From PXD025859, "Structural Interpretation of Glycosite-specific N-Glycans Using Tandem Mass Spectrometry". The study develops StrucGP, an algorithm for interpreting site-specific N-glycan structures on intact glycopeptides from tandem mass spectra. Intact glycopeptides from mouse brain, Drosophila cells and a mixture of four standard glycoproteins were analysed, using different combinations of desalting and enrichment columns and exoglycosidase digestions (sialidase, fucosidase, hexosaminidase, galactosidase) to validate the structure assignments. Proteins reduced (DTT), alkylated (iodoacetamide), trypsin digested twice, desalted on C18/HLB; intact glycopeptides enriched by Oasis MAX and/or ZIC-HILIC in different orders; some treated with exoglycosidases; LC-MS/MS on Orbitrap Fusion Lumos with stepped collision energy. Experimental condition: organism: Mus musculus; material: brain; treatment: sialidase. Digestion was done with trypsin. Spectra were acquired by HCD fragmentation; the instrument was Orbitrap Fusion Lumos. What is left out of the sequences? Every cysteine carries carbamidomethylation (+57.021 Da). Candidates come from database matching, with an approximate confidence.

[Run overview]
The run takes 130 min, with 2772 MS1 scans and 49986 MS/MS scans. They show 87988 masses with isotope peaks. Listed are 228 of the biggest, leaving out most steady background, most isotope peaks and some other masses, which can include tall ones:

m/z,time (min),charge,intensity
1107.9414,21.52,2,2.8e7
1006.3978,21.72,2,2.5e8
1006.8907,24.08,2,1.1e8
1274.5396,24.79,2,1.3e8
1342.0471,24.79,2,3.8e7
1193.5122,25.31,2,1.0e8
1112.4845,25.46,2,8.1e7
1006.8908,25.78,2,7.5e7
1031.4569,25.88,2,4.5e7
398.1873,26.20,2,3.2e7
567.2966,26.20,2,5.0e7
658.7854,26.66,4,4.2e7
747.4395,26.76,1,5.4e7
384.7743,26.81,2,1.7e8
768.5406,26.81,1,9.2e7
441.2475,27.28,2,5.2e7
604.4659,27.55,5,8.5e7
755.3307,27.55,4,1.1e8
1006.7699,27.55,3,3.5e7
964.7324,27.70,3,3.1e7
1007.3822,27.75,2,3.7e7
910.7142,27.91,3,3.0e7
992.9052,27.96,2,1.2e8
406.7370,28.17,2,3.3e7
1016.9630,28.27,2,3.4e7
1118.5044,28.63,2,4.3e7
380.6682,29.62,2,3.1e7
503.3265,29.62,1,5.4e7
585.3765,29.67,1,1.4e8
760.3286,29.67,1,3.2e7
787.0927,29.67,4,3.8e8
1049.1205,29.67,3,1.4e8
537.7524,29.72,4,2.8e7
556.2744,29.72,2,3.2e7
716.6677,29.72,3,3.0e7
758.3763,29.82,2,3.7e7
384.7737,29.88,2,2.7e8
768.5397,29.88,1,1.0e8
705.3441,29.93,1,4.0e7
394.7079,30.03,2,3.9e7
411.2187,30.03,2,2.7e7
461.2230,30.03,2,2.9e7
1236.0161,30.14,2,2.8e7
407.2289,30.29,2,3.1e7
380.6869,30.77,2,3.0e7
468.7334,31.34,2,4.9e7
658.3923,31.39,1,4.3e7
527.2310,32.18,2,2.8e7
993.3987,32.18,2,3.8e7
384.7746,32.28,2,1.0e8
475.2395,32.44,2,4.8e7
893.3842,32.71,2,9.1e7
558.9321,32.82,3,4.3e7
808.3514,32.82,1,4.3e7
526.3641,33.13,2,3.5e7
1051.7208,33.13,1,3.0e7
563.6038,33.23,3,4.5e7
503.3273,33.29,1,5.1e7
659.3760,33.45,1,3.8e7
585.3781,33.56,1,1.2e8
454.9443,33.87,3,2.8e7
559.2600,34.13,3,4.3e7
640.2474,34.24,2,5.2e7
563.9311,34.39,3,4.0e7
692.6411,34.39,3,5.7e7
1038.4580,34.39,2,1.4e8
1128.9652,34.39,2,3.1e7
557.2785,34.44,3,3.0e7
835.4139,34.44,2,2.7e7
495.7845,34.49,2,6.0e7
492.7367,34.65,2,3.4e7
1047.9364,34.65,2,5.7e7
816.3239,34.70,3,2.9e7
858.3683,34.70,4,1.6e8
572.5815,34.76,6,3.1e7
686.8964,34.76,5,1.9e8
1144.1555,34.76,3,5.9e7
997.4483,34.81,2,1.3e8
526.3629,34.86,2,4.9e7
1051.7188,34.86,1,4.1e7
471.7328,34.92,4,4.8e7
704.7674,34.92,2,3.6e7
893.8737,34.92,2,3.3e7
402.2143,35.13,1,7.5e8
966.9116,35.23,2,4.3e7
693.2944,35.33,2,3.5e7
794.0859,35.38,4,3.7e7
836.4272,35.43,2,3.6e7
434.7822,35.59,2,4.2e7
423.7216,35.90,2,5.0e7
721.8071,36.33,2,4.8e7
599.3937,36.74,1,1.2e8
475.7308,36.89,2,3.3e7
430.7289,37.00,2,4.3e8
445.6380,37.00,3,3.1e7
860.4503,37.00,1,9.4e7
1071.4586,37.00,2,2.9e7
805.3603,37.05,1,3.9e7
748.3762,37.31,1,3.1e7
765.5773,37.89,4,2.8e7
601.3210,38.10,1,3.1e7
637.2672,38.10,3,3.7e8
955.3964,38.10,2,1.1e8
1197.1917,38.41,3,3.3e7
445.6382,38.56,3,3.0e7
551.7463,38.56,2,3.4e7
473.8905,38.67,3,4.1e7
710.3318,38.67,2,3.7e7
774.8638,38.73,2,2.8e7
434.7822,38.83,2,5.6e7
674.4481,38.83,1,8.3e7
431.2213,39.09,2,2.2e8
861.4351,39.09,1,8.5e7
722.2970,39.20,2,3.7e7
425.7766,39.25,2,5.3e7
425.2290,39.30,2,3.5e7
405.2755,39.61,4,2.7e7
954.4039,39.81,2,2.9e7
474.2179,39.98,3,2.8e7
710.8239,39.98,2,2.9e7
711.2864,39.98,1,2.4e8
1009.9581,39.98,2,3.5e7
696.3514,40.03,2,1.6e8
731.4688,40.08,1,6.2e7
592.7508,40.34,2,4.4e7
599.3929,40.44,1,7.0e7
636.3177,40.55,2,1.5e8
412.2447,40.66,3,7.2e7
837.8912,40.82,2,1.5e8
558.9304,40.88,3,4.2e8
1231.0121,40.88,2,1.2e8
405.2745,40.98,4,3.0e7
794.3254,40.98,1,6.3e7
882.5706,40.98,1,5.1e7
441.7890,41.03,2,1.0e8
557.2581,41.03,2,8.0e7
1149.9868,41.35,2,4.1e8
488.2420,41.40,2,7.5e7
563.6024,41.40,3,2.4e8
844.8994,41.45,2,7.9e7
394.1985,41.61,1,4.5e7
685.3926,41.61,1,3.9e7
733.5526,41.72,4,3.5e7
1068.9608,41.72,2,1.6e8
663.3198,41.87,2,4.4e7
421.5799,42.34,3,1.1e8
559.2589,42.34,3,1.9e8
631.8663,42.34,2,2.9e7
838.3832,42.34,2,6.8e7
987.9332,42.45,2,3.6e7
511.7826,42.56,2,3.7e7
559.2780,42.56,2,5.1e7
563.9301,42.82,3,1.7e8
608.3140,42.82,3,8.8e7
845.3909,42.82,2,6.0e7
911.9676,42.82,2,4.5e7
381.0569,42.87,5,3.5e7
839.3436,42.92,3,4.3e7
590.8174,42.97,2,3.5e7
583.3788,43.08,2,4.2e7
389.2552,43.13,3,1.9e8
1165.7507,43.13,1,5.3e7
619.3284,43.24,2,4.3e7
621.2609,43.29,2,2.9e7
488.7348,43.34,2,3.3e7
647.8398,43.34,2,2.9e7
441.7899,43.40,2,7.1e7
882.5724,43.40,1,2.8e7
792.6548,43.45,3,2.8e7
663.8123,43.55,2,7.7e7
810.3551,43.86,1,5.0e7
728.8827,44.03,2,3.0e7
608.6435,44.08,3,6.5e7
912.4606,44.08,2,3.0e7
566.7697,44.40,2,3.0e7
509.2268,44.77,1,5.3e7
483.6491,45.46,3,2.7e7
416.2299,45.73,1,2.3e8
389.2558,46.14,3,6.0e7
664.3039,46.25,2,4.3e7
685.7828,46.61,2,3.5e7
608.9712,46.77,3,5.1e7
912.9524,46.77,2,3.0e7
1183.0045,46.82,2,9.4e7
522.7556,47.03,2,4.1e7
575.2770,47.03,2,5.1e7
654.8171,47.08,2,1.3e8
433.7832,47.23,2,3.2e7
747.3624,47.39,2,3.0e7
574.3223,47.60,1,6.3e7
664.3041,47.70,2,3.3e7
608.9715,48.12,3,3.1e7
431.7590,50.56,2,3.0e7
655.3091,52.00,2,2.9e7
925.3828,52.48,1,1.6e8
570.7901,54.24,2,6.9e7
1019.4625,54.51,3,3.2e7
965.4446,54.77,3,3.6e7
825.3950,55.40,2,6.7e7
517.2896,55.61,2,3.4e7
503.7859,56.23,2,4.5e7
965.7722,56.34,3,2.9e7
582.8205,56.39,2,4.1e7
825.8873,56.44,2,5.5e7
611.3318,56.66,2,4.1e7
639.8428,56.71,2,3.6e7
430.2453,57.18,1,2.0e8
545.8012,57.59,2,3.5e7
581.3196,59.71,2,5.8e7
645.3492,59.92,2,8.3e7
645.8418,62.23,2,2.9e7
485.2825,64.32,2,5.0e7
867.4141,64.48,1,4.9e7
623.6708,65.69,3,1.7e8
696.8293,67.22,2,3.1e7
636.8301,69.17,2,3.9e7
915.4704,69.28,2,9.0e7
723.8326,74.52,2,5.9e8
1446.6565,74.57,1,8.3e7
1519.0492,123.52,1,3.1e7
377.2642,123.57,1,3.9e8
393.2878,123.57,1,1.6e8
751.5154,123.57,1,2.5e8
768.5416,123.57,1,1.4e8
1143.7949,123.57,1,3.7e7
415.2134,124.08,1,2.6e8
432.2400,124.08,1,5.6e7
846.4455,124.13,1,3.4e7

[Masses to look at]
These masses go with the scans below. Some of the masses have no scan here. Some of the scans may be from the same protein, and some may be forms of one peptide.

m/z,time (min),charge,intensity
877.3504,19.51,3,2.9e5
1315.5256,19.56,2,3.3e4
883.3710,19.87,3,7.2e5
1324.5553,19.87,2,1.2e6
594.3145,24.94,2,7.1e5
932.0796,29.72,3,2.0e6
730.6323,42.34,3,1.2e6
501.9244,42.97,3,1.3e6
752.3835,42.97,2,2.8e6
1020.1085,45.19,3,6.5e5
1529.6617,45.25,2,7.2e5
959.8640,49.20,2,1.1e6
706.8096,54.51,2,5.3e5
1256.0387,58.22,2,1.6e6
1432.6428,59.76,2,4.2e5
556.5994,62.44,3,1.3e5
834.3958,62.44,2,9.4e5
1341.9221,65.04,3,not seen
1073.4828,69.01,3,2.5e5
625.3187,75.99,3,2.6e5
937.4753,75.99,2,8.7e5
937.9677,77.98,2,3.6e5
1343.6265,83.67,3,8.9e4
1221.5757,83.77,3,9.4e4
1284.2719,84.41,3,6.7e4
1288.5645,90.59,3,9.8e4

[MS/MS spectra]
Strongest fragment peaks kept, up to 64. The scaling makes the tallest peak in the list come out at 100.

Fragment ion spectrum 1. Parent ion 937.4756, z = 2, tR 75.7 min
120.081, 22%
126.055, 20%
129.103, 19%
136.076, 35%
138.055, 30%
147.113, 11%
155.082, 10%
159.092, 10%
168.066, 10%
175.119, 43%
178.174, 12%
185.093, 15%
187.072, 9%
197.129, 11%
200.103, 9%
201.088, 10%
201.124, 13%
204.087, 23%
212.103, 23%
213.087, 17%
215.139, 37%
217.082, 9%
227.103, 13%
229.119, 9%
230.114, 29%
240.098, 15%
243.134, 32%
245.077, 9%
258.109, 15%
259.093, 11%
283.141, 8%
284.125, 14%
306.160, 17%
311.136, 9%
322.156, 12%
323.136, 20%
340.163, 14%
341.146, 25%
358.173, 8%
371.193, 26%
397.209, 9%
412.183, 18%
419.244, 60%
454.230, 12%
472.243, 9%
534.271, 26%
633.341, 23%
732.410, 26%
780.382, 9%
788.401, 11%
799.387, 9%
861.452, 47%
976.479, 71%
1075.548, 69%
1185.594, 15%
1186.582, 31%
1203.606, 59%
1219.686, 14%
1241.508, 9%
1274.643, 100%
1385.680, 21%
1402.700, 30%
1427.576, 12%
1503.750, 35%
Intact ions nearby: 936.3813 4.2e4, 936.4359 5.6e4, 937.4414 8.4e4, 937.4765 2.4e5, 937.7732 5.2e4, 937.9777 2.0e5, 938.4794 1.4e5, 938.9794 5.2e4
Candidates:
* LQ(deam)QTQAQVDEVVDIMR (prob. 98%)
Source protein: Vesicle-associated membrane protein 2 (Vamp2, P63044)
Annotation: y1 (175.119), internal QA (200.103), internal EV-CO (201.124), internal QT-H2O (212.103), a2 (215.139), internal DE-CO (217.082), internal EV (229.119), internal QT (230.114), b2 (243.134), internal DE (245.077), internal Q(deam)Q (258.109), y2 (306.160), internal QTQ-H2O (340.163), internal QTQ (358.173), b3 (371.193), y3 (419.244), b4-H2O (454.230), b4 (472.243), y4 (534.271), y5 (633.341), y6 (732.410), y7 (861.452), y8 (976.479), y9 (1075.548), y10-H2O (1185.594), y10-NH3 (1186.582), y10 (1203.606), y11 (1274.643), y12-NH3 (1385.680), y12 (1402.700), y13 (1503.750)

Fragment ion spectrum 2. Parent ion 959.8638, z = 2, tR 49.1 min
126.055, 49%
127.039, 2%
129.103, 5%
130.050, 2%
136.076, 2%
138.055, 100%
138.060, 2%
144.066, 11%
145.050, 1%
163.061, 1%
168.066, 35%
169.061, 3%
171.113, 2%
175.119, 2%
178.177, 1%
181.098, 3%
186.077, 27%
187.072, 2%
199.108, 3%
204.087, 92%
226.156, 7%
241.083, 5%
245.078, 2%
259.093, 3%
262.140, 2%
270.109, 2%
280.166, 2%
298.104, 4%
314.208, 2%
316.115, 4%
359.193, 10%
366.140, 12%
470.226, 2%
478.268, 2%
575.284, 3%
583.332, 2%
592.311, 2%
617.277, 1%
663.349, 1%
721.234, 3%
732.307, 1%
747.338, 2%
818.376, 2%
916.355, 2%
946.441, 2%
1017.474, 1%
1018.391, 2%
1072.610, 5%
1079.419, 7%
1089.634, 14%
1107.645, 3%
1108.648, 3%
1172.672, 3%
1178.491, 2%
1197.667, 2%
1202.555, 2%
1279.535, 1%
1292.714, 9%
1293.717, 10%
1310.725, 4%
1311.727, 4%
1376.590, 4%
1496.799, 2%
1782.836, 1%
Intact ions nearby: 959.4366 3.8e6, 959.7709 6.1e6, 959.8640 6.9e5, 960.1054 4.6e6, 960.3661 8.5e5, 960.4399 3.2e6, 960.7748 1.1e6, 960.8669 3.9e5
Candidates:
* EGEEPTVYS(ph)DDEEPKD (prob. 90%)
Source protein: Membrane-associated progesterone receptor component 1 (Pgrmc1, O55022)
Annotation: imm Y (136.076), b2-H2O (169.061), b2 (187.072), y2 (262.140), b3-H2O (298.104), b3 (316.115), y3 (359.193), y4-H2O (470.226), y5 (617.277), y6 (732.307), y8-H3PO4 (916.355), y9-H3PO4 (1079.419), y10-H3PO4 (1178.491), y11-H3PO4 (1279.535), y12-H3PO4 (1376.590)

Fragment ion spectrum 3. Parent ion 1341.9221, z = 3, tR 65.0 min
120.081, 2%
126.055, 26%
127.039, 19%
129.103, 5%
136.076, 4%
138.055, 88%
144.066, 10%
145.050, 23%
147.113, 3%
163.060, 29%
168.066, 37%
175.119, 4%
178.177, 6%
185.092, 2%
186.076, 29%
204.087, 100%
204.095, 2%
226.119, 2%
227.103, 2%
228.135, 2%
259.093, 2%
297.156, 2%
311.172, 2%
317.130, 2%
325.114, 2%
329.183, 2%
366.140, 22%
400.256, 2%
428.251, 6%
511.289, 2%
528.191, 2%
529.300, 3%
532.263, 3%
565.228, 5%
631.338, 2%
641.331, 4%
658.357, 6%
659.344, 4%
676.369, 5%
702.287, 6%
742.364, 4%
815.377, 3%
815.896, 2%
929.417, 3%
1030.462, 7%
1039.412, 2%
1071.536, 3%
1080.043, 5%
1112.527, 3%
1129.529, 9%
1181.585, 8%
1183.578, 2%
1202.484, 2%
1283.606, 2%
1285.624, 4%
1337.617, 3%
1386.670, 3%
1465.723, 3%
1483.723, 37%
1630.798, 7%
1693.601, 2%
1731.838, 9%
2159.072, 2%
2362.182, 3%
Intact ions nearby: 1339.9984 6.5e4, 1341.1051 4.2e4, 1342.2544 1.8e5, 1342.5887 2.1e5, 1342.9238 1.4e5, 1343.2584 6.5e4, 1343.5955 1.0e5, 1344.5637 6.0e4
Candidates:
* LTNVTFPTGVVTNLHGDMDK with an N-glycan of about 1865 Da, composition not settled (prob. 90%)
Source protein: Teneurin-3 (Tenm3, Q9WTS6)
Annotation: imm F (120.081), y1-H2O (129.103), HexNAc fragment (138.055), HexNAc fragment (144.066), y1 (147.113), HexNAc-2H2O (168.066), HexNAc-H2O (186.076), HexNAc (204.087), internal NL (228.135), b3-H2O (311.172), b3 (329.183), HexHexNAc (366.140), a4 (400.256), b4 (428.251), b5-H2O (511.289), Hex2HexNAc (528.191), b5 (529.300), y5 (565.228), b6-H2O (658.357), b6-NH3 (659.344), b6 (676.369), y6 (702.287), y14²⁺ (742.364), y7 (815.377), y15²⁺ (815.896), y8 (929.417), y9 (1030.462), Y0²⁺ (1080.043), y10 (1129.529), Y1²⁺ (1181.585), y12 (1285.624), y13 (1386.670), y14-H2O (1465.723), y14 (1483.723), y15 (1630.798), y16 (1731.838), Y0 (2159.072), Y1 (2362.182)

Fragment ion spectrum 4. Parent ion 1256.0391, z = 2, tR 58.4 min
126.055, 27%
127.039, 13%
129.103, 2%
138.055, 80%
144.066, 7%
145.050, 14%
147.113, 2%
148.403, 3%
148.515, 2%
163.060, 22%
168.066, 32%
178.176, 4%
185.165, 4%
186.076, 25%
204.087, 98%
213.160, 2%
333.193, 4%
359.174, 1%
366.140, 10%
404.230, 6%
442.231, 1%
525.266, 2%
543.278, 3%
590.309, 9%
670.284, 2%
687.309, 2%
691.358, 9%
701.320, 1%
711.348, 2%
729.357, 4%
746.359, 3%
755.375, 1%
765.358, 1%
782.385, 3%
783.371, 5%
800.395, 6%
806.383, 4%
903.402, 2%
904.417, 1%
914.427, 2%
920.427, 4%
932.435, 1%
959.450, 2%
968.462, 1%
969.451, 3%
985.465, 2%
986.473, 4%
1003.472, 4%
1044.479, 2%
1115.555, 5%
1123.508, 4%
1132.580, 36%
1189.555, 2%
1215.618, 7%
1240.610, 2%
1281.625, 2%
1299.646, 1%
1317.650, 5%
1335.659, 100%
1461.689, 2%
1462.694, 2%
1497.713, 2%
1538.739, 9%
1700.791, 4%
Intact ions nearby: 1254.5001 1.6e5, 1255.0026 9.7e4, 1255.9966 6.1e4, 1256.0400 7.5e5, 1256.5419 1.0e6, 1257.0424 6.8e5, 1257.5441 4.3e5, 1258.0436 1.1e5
Candidates:
* VIN(HexNAc2Hex6)DTWAWK (prob. 90%)
Source protein: Hypoxia up-regulated protein 1 (Hyou1, Q9JKR6)
Annotation: y1-H2O (129.103), HexNAc fragment (138.055), HexNAc fragment (144.066), y1 (147.113), HexNAc-2H2O (168.066), a2 (185.165), HexNAc-H2O (186.076), HexNAc (204.087), b2 (213.160), y2 (333.193), internal TWA (359.174), HexHexNAc (366.140), y3 (404.230), b4 (442.231), b5-H2O (525.266), b5 (543.278), y4 (590.309), y5 (691.358), b6-H2O (711.348), b6 (729.357), b7-H2O (782.385), b7-NH3 (783.371), b7 (800.395), y6 (806.383), y7-NH3 (903.402), y7 (920.427), b8-H2O (968.462), b8-NH3 (969.451), b8 (986.473), Y0 (1132.580), Y1 (1335.659), Y2 (1538.739), Y3 (1700.791)

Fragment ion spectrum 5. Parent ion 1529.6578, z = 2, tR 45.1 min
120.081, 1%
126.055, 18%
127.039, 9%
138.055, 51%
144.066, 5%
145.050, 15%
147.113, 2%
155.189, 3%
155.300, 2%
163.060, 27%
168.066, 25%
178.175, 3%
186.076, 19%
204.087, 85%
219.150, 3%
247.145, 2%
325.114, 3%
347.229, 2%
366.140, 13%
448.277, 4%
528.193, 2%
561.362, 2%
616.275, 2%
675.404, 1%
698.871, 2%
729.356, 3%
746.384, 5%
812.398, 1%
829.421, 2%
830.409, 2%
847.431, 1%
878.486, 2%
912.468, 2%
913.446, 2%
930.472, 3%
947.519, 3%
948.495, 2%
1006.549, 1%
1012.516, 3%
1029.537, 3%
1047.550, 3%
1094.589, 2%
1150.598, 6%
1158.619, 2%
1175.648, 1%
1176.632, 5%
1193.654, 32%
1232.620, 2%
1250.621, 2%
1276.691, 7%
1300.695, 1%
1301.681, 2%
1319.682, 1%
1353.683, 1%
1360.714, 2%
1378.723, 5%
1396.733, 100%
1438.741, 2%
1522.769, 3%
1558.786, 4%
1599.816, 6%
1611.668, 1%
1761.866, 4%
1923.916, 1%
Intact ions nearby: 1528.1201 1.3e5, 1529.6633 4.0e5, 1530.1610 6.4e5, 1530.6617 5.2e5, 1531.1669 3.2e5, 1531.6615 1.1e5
Candidates:
* VFGSQNLTTVK, glycosylated (about 1865 Da of glycan, composition uncertain) (prob. 90%)
Source protein: Hypoxia up-regulated protein 1 (Hyou1, Q9JKR6)
Annotation: imm F (120.081), HexNAc fragment (138.055), HexNAc fragment (144.066), y1 (147.113), HexNAc-2H2O (168.066), HexNAc-H2O (186.076), HexNAc (204.087), a2 (219.150), b2 (247.145), y3 (347.229), HexHexNAc (366.140), y4 (448.277), Hex2HexNAc (528.193), y5 (561.362), b6-NH3 (616.275), y6 (675.404), Y1²⁺ (698.871), b7-NH3 (729.356), b7 (746.384), b8-H2O (829.421), b8-NH3 (830.409), b8 (847.431), b9-H2O (930.472), y9 (947.519), b10-H2O (1029.537), b10 (1047.550), y10 (1094.589), Y0 (1193.654), Y1 (1396.733), Y2 (1599.816), Y3 (1761.866), Y4 (1923.916)

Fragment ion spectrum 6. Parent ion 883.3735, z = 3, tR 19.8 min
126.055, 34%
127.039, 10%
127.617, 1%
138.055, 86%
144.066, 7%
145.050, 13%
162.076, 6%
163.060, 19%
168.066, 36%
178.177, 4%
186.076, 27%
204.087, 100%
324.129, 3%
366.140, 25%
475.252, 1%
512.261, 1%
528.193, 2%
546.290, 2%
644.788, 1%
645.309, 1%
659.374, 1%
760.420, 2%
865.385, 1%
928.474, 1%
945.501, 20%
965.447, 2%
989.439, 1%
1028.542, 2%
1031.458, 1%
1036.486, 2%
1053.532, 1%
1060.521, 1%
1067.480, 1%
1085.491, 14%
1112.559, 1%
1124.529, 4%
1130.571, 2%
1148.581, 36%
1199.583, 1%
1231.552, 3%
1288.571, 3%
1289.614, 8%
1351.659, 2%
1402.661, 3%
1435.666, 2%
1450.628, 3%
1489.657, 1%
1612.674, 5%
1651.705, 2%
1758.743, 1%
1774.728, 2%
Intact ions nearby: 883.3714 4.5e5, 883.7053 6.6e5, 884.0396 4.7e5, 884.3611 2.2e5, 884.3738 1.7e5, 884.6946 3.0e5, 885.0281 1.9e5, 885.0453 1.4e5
Candidates:
* NATLAEQAK, glycosylated (about 1703 Da of glycan, composition uncertain) (prob. 90%)
Source protein: Hypoxia up-regulated protein 1 (Hyou1, Q9JKR6)
Annotation: HexNAc fragment (138.055), HexNAc fragment (144.066), HexNAc-2H2O (168.066), HexNAc-H2O (186.076), HexNAc (204.087), HexHexNAc (366.140), y4 (475.252), Hex2HexNAc (528.193), y5 (546.290), y6 (659.374), y7 (760.420), Y0 (945.501), Y1 (1148.581), Y2 (1351.659)

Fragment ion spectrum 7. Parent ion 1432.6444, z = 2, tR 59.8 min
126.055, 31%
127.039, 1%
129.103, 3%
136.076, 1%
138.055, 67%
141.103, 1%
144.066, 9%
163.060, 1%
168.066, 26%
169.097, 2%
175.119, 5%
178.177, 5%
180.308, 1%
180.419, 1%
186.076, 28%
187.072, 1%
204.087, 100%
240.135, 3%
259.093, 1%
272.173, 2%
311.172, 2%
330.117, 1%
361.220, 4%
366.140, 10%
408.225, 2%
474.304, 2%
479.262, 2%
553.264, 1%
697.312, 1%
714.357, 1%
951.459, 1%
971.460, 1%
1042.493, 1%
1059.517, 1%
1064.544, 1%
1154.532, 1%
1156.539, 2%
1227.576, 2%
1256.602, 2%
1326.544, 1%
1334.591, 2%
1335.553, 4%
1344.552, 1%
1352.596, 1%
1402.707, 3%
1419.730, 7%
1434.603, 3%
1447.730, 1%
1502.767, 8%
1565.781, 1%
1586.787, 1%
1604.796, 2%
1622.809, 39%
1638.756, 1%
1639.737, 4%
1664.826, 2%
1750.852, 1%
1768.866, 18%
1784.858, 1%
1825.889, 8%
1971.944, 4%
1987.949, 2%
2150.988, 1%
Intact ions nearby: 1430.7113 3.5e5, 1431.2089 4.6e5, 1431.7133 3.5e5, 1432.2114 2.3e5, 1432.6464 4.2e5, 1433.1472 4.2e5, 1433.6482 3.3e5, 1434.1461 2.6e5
Candidates:
* GETASLLCNISVR with an N-glycan of about 1445 Da, composition not settled (prob. 90%)
Source protein: Immunoglobulin superfamily member 8 (Igsf8, Q8R366)
Annotation: HexNAc fragment (138.055), HexNAc fragment (144.066), HexNAc-2H2O (168.066), y1 (175.119), HexNAc-H2O (186.076), b2 (187.072), HexNAc (204.087), y3 (361.220), HexHexNAc (366.140), y4 (474.304), y8-NH3²⁺ (479.262), b10-NH3 (1042.493), b10 (1059.517), Y0 (1419.730), Y1 (1622.809), Y1+Fuc (1768.866), Y2 (1825.889), Y2+Fuc (1971.944), Y3 (1987.949)

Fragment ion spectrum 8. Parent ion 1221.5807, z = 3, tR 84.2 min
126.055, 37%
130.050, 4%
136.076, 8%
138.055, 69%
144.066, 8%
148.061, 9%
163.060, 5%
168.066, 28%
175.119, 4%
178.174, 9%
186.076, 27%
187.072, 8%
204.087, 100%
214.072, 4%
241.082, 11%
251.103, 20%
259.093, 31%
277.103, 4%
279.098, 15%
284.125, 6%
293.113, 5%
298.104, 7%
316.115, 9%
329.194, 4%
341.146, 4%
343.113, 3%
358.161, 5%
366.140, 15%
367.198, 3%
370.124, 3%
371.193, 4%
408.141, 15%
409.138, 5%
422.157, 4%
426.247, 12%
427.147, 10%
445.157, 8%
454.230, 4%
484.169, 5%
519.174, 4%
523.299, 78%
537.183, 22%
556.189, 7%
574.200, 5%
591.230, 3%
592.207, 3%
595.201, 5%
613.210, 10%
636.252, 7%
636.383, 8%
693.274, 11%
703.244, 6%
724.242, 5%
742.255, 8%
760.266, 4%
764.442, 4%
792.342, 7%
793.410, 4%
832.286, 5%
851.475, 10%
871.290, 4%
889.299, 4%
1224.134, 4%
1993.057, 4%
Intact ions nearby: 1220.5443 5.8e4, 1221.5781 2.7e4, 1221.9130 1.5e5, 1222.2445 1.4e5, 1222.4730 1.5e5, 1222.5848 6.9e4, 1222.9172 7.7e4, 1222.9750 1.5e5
Candidates: not identified

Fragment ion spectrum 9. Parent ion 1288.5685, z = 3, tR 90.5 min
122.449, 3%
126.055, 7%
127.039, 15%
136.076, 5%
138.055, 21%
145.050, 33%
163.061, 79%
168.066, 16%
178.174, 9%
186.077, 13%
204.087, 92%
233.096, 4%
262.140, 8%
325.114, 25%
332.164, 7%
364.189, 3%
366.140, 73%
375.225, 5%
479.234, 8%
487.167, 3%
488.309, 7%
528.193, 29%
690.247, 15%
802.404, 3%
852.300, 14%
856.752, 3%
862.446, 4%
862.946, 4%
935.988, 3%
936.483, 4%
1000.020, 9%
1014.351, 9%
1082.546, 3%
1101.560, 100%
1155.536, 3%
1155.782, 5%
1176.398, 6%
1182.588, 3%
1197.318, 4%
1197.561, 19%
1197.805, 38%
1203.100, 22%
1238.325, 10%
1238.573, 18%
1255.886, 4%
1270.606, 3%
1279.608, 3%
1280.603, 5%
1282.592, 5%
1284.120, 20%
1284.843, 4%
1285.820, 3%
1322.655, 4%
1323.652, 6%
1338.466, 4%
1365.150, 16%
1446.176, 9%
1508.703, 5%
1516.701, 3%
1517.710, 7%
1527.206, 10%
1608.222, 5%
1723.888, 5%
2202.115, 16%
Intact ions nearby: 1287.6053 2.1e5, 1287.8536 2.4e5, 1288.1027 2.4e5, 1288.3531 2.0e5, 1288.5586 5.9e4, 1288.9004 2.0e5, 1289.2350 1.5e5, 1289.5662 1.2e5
Candidates:
* TMVFPVMYLNESVLIDK with an N-glycan of about 1865 Da, composition not settled (prob. 90%)
Source protein: Lysosome membrane protein 2 (Scarb2, O35114)
Annotation: imm Y (136.076), HexNAc fragment (138.055), HexNAc-2H2O (168.066), HexNAc-H2O (186.077), HexNAc (204.087), b2 (233.096), y2 (262.140), b3 (332.164), HexHexNAc (366.140), y3 (375.225), b4 (479.234), y4 (488.309), Hex2HexNAc (528.193), Y2³⁺ (802.404), Y0²⁺ (1000.020), b9 (1082.546), Y1²⁺ (1101.560), Y2²⁺ (1203.100), Y3²⁺ (1284.120), Y4²⁺ (1365.150), Y5²⁺ (1446.176), Y1 (2202.115)

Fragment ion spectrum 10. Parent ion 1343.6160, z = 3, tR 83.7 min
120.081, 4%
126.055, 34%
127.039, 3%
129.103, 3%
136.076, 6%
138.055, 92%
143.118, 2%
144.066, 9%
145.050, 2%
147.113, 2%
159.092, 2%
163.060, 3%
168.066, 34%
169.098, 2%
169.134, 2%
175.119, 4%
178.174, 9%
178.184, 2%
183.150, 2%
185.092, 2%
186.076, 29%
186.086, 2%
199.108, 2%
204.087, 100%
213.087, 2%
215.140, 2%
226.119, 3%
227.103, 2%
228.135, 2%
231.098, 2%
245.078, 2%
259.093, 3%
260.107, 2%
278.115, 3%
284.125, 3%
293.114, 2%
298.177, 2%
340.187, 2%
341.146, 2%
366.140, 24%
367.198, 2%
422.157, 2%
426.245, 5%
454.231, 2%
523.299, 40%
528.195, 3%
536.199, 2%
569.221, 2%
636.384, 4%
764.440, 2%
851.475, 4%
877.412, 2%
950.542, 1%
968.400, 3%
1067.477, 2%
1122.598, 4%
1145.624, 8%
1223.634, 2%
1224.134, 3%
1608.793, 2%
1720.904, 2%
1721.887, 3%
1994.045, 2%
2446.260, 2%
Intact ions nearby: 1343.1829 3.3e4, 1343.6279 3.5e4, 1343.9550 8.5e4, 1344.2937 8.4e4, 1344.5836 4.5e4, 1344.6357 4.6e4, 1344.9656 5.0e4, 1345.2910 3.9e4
Candidates: unidentified

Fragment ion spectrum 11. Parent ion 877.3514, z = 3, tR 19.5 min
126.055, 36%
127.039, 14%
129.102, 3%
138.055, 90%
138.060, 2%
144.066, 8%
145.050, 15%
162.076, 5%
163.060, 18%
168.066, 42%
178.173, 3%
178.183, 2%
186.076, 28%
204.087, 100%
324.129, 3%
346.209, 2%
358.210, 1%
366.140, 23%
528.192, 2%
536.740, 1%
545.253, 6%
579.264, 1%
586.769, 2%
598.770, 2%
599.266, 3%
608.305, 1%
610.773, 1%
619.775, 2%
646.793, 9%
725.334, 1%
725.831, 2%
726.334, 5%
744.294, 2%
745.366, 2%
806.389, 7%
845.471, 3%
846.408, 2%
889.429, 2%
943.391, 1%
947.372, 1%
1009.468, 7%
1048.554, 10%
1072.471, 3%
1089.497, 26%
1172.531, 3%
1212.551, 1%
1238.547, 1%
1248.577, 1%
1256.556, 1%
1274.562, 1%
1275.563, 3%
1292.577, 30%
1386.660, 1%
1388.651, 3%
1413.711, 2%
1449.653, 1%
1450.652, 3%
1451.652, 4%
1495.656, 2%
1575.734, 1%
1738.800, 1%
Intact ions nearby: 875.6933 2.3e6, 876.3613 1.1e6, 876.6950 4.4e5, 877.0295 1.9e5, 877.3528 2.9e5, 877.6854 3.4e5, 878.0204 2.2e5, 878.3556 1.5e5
Candidates:
* N(HexNAc2Hex7)ETHFDAGAK (prob. 90%)
Source protein: Angiotensin-converting enzyme (Ace, P09470)
Annotation: y1-H2O (129.102), HexNAc fragment (138.055), HexNAc fragment (144.066), HexNAc-2H2O (168.066), HexNAc-H2O (186.076), HexNAc (204.087), y4 (346.209), HexHexNAc (366.140), Hex2HexNAc (528.192), Y0²⁺ (545.253), y6 (608.305), Y1²⁺ (646.793), b6 (744.294), y7 (745.366), y8 (846.408), b9 (943.391), Y0 (1089.497), Y1 (1292.577), Y2 (1495.656)

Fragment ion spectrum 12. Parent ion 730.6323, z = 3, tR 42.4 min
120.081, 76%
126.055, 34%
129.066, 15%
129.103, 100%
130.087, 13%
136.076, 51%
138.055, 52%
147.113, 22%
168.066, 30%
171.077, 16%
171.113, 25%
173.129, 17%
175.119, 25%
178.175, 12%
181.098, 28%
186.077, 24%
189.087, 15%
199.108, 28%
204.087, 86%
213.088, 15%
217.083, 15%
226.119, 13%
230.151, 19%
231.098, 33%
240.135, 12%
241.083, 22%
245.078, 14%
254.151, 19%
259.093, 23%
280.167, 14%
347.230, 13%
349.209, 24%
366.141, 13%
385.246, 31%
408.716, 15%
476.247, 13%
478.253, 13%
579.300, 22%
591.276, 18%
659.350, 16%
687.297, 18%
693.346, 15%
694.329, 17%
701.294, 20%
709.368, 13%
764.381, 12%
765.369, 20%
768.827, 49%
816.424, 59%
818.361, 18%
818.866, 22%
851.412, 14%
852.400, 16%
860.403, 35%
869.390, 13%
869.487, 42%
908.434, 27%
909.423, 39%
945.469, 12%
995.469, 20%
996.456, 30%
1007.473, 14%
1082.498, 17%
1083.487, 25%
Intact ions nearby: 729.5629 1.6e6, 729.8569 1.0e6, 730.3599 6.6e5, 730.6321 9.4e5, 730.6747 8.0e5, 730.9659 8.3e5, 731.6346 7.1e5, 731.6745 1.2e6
Candidates:
* EEPTVYS(ph)DDEEPKDETAR (prob. 85%)
Source protein: Membrane-associated progesterone receptor component 1 (Pgrmc1, O55022)
Annotation: imm Y (136.076), y1 (175.119), a2 (231.098), b2-H2O (241.083), b2 (259.093), y7²⁺ (408.716), y4 (476.247), y5 (591.276), y12-H3PO4²⁺ (687.297), y13-H3PO4²⁺ (768.827), y7 (816.424), y14-H3PO4²⁺ (818.361), y14-H3PO4²⁺ 13C (818.866), y8 (945.469)

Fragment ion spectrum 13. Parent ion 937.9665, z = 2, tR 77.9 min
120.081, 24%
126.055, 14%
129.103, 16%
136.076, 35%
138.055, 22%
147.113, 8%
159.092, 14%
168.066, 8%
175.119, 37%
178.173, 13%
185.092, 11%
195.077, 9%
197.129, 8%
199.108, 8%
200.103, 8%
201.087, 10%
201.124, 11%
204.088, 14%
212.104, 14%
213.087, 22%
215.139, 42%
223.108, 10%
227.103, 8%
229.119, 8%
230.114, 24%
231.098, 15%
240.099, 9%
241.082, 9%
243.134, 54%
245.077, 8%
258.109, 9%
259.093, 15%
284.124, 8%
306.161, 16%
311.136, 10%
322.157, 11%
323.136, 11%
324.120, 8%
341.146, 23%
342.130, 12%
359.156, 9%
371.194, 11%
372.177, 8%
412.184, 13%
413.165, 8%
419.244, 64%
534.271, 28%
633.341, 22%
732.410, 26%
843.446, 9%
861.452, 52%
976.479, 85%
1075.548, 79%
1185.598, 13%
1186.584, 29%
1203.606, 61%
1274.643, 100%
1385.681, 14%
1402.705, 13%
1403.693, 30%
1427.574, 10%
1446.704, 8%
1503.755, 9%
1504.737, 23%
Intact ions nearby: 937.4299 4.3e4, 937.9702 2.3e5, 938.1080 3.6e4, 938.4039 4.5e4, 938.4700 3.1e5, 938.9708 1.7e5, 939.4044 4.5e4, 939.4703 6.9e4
Against scan 1, this peptide measures about 0.98 Da heavier. Recurring here: scan 1's y6, y7, y8, y9, y10, y11, y12 and y13. Moved by the same mass: that scan's b3 to 372.177.
Candidates:
* LQ(deam)Q(deam)TQAQVDEVVDIMR (prob. 65%)
* LQ(deam)QTQ(deam)AQVDEVVDIMR (prob. 30%)
Too few site-determining ions to place the modification firmly.
Source protein: Vesicle-associated membrane protein 2 (Vamp2, P63044)
Annotation, assuming the first: y1 (175.119), internal QA (200.103), internal EV-CO (201.124), internal TQ-H2O (212.104), internal Q(deam)T-H2O (213.087), a2 (215.139), internal EV (229.119), internal TQ (230.114), internal Q(deam)T (231.098), b2 (243.134), internal DE (245.077), internal Q(deam)Q(deam) (259.093), y2 (306.161), internal Q(deam)TQ-H2O (341.146), internal Q(deam)TQ (359.156), b3 (372.177), y3 (419.244), y4 (534.271), y5 (633.341), y6 (732.410), y7-H2O (843.446), y7 (861.452), y8 (976.479), y9 (1075.548), y10-H2O (1185.598), y10-NH3 (1186.584), y10 (1203.606), y11 (1274.643), y12-NH3 (1385.681), y12 (1402.705), y13 (1503.755)

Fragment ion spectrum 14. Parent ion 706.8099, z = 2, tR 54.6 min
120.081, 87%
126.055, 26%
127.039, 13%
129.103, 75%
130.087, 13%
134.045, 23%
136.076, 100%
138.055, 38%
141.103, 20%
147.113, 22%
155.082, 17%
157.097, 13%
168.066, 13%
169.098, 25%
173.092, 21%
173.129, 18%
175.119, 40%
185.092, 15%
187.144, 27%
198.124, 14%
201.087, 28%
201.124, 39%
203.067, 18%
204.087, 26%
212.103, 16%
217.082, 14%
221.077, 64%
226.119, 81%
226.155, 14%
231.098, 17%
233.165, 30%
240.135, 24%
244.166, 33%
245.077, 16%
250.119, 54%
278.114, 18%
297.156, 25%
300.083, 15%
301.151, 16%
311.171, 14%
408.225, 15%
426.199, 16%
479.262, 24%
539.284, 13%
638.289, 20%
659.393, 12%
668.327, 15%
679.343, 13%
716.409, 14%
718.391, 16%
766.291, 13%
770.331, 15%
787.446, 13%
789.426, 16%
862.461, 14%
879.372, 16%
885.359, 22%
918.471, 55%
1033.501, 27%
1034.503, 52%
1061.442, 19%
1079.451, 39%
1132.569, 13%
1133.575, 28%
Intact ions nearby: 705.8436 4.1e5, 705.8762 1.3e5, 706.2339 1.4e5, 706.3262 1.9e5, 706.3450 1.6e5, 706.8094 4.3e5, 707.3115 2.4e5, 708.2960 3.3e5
Candidates:
* EALKDEYDDLSD (prob. 80%)
Source protein: Membrane-associated progesterone receptor component 1 (Pgrmc1, O55022), if the peptide is right
Annotation: y1 (134.045), imm Y (136.076), a2 (173.092), b2 (201.087), y2-H2O (203.067), y2 (221.077), b5-H2O (539.284), b6-H2O (668.327), b9-H2O (1061.442), b9 (1079.451)

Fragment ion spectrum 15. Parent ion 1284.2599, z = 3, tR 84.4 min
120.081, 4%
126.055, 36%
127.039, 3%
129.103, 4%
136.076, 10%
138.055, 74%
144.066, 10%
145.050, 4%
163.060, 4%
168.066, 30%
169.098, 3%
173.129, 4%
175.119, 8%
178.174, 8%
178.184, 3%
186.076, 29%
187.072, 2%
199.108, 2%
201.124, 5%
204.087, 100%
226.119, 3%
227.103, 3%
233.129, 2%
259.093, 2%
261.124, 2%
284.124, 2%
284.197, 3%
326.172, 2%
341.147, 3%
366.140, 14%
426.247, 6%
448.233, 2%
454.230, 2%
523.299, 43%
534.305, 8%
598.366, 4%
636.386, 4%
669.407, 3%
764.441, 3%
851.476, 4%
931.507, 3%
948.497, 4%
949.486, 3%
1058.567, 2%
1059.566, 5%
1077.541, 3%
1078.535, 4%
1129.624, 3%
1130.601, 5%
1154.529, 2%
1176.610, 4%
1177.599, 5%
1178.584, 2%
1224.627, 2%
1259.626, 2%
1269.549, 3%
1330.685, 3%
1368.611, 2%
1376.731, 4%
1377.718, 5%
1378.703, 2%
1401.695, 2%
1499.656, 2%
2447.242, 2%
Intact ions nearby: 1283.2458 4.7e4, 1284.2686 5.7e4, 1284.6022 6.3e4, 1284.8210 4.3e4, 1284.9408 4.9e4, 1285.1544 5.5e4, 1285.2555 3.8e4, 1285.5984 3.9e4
Candidates: unknown

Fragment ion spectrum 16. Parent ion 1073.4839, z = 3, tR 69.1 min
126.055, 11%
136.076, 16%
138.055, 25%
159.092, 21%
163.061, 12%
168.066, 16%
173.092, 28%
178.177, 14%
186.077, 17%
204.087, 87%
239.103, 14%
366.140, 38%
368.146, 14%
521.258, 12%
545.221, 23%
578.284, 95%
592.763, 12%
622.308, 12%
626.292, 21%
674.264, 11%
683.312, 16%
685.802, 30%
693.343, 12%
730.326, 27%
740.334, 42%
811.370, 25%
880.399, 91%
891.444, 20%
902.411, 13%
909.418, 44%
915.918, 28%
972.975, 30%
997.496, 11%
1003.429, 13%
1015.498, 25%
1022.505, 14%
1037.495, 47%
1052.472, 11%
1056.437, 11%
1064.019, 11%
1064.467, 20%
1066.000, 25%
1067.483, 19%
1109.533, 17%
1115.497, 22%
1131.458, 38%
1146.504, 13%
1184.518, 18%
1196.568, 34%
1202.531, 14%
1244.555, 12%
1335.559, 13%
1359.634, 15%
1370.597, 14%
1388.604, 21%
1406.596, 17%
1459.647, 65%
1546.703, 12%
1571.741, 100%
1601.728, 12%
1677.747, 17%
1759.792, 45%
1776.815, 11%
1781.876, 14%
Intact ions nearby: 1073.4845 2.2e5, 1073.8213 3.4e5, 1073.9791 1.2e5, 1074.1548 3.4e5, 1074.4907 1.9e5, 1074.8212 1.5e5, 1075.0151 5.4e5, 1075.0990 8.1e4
Candidates:
* (pyro)-QHEHVVECISWAPESSYSSISEATGSETK (prob. 90%)
Source protein: Platelet activating factor acetylhydrolase 45 kDa subunit brain isoform (LIS1, Q864B7, Bos taurus)
Annotation: imm Y (136.076), imm W (159.092), internal AT (173.092), y5 (521.258), b10-H2O²⁺ (592.763), y6 (622.308), b11-H2O²⁺ (685.802), y7 (693.343), b12²⁺ (730.326), y17²⁺ (880.399), y9 (909.418), y18²⁺ (915.918), b17-NH3²⁺ (1003.429), y10 (1022.505), y20²⁺ (1052.472), p-H2O³⁺ (1067.483), y11 (1109.533), b9 (1115.497), b20-H2O²⁺ (1146.504), b10-H2O (1184.518), y12 (1196.568), b10 (1202.531), y23-H2O²⁺ (1244.555), y13 (1359.634), b11-H2O (1370.597), b11 (1388.604), b12 (1459.647), y17 (1759.792)

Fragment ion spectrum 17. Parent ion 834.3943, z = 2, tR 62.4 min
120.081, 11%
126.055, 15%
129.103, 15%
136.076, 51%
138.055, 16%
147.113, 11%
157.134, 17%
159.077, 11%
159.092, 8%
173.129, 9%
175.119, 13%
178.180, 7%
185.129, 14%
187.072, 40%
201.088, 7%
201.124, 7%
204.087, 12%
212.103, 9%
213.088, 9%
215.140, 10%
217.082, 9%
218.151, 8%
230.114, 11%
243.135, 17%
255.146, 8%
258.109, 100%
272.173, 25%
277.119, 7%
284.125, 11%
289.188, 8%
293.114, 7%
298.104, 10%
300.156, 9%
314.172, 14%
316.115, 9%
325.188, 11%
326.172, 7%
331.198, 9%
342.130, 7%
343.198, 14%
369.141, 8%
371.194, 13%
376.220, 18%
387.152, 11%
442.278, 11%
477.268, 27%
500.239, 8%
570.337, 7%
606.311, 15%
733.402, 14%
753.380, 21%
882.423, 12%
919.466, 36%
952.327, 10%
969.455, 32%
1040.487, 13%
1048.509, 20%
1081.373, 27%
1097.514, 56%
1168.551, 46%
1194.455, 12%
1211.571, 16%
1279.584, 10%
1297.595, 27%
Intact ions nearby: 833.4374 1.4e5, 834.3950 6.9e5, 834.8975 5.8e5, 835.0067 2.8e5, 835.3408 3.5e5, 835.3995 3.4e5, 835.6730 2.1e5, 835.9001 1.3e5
Candidates:
* ADALQ(deam)AGASQ(deam)FETSAAK (prob. 99%)
Source protein: Vesicle-associated membrane protein 2 (Vamp2, P63044) (or a close relative)
Annotation: imm F (120.081), y1-H2O (129.103), y1 (147.113), internal AL-CO (157.134), a2 (159.077), internal AL (185.129), b2 (187.072), internal Q(deam)A (201.088), y2-NH3 (201.124), internal LQ(deam)-CO (215.140), internal SQ(deam) (217.082), y2 (218.151), a3 (230.114), internal LQ(deam) (243.135), b3 (258.109), internal Q(deam)F (277.119), y3 (289.188), internal DAL (300.156), internal ALQ(deam) (314.172), a4 (343.198), b4 (371.194), y4 (376.220), y5 (477.268), b5 (500.239), y6 (606.311), y7 (753.380), y8 (882.423), y9 (969.455), y10 (1040.487), y11 (1097.514), y12 (1168.551), y13-H2O (1279.584), y13 (1297.595)

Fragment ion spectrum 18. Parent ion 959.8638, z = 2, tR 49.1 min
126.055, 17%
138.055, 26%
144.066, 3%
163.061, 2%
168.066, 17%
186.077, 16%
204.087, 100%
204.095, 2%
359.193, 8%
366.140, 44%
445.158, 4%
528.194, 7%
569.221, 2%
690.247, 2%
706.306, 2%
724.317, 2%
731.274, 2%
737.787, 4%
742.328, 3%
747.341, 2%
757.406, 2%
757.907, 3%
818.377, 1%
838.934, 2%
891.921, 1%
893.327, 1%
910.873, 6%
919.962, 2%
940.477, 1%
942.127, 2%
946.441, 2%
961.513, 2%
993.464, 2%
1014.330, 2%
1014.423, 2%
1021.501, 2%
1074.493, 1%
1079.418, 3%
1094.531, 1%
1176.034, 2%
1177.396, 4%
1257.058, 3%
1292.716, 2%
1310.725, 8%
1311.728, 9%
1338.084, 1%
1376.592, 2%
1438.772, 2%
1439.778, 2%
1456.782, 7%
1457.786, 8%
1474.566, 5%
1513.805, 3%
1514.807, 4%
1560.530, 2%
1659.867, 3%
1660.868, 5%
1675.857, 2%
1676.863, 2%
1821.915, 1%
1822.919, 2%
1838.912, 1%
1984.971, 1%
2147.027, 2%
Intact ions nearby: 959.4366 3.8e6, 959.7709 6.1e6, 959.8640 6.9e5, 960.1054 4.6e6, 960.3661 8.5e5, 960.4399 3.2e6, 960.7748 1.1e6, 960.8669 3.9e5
Candidates:
* EGEEPTVYS(ph)DDEEPKD (prob. 85%)
Source protein: Membrane-associated progesterone receptor component 1 (Pgrmc1, O55022)
Annotation: y3 (359.193), b4 (445.158), b7-H2O (724.317), y12²⁺ (737.787), b7 (742.328), p-H3PO4²⁺ (910.873), y8 (1014.330), y9-H3PO4 (1079.418), y9 (1177.396), y12-H3PO4 (1376.592), y12 (1474.566), b13 (1560.530)

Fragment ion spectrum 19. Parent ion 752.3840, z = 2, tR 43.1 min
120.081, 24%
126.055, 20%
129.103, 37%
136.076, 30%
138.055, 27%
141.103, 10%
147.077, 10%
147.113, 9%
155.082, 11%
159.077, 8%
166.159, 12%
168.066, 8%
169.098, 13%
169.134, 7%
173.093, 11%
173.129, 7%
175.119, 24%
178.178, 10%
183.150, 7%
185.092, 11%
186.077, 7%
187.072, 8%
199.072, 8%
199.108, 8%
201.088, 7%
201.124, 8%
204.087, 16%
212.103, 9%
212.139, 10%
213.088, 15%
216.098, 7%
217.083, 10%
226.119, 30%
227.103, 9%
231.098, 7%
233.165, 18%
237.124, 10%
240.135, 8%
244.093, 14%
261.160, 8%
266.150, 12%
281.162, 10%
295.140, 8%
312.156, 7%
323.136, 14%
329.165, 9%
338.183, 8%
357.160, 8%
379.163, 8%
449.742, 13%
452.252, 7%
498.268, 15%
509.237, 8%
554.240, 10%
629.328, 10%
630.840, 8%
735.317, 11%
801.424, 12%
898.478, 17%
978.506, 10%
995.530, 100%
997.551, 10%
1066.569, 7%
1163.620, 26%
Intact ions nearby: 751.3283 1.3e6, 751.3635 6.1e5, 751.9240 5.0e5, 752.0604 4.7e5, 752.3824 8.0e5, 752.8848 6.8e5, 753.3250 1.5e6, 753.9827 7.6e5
Candidates:
* EGGPPAPPPNLTSNR (prob. 99%)
Source protein: Vesicle-associated membrane protein 2 (Vamp2, P63044)
Annotation: a2 (159.077), y1 (175.119), b2 (187.072), internal GGP (212.103), a3 (216.098), b3 (244.093), internal PPA (266.150), b4-H2O (323.136), y8²⁺ (449.742), y9²⁺ (498.268), b6 (509.237), y12²⁺ (630.840), y7 (801.424), y8 (898.478), y9-NH3 (978.506), y9 (995.530), y10 (1066.569), y11 (1163.620)

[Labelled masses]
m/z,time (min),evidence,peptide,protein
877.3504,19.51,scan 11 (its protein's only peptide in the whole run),N(HexNAc2Hex7)ETHFDAGAK,Ace (rests on one peptide)
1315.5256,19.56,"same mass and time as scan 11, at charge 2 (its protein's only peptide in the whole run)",N(HexNAc2Hex7)ETHFDAGAK,Ace (rests on one peptide)
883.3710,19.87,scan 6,NATLAEQAK plus an N-glycan near 1703 Da; its composition is open,Hyou1
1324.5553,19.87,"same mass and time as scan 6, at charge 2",NATLAEQAK plus an N-glycan near 1703 Da; its composition is open,Hyou1
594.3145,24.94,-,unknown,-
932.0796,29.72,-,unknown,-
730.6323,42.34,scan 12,EEPTVYS(ph)DDEEPKDETAR,Pgrmc1
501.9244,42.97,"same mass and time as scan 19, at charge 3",EGGPPAPPPNLTSNR,Vamp2
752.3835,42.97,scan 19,EGGPPAPPPNLTSNR,Vamp2
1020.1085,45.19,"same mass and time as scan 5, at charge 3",VFGSQNLTTVK plus an N-glycan near 1865 Da; its composition is open,Hyou1
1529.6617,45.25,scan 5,VFGSQNLTTVK plus an N-glycan near 1865 Da; its composition is open,Hyou1
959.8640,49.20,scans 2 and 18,EGEEPTVYS(ph)DDEEPKD,Pgrmc1
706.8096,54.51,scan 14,EALKDEYDDLSD (uncertain),"Pgrmc1, if the peptide is right"
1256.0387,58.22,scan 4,VIN(HexNAc2Hex6)DTWAWK,Hyou1
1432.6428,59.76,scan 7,"GETASLLCNISVR, glycosylated (about 1445 Da of glycan, composition uncertain)",Igsf8
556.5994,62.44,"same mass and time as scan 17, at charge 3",ADALQ(deam)AGASQ(deam)FETSAAK,Vamp2 (or a close relative)
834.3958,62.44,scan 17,ADALQ(deam)AGASQ(deam)FETSAAK,Vamp2 (or a close relative)
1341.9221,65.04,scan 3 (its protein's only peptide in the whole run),"LTNVTFPTGVVTNLHGDMDK with an N-glycan of about 1865 Da, composition not settled",Tenm3 (rests on one peptide)
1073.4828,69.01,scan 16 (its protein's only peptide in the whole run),(pyro)-QHEHVVECISWAPESSYSSISEATGSETK,LIS1 (rests on one peptide)
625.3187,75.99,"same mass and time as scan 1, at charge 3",LQ(deam)QTQAQVDEVVDIMR,Vamp2
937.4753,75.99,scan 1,LQ(deam)QTQAQVDEVVDIMR,Vamp2
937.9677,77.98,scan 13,LQ(deam)Q(deam)TQAQVDEVVDIMR (site uncertain),Vamp2
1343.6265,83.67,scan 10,unknown,-
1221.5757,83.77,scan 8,unknown,-
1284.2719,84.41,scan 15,unknown,-
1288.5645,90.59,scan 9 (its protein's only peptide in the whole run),TMVFPVMYLNESVLIDK carrying about 1865 Da of N-glycan of unsettled composition,Scarb2 (rests on one peptide)

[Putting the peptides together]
- Scans 1, 13, 17 and 19: 3 peptides of Vesicle-associated membrane protein 2 (Vamp2, P63044). These scans cover residues 16-30, 32-47 and 67-83 of its 116 residues. 1 of the peptides could also come from a close relative.
- Scans 2, 12 and 18: 2 peptides of Membrane-associated progesterone receptor component 1 (Pgrmc1, O55022). These scans cover residues 173-192 of its 195 residues. Scan 14 may belong here too.
- Scans 4, 5 and 6: 3 peptides of Hypoxia up-regulated protein 1 (Hyou1, Q9JKR6). These scans cover residues 510-520 and 860-877 of its 999 residues.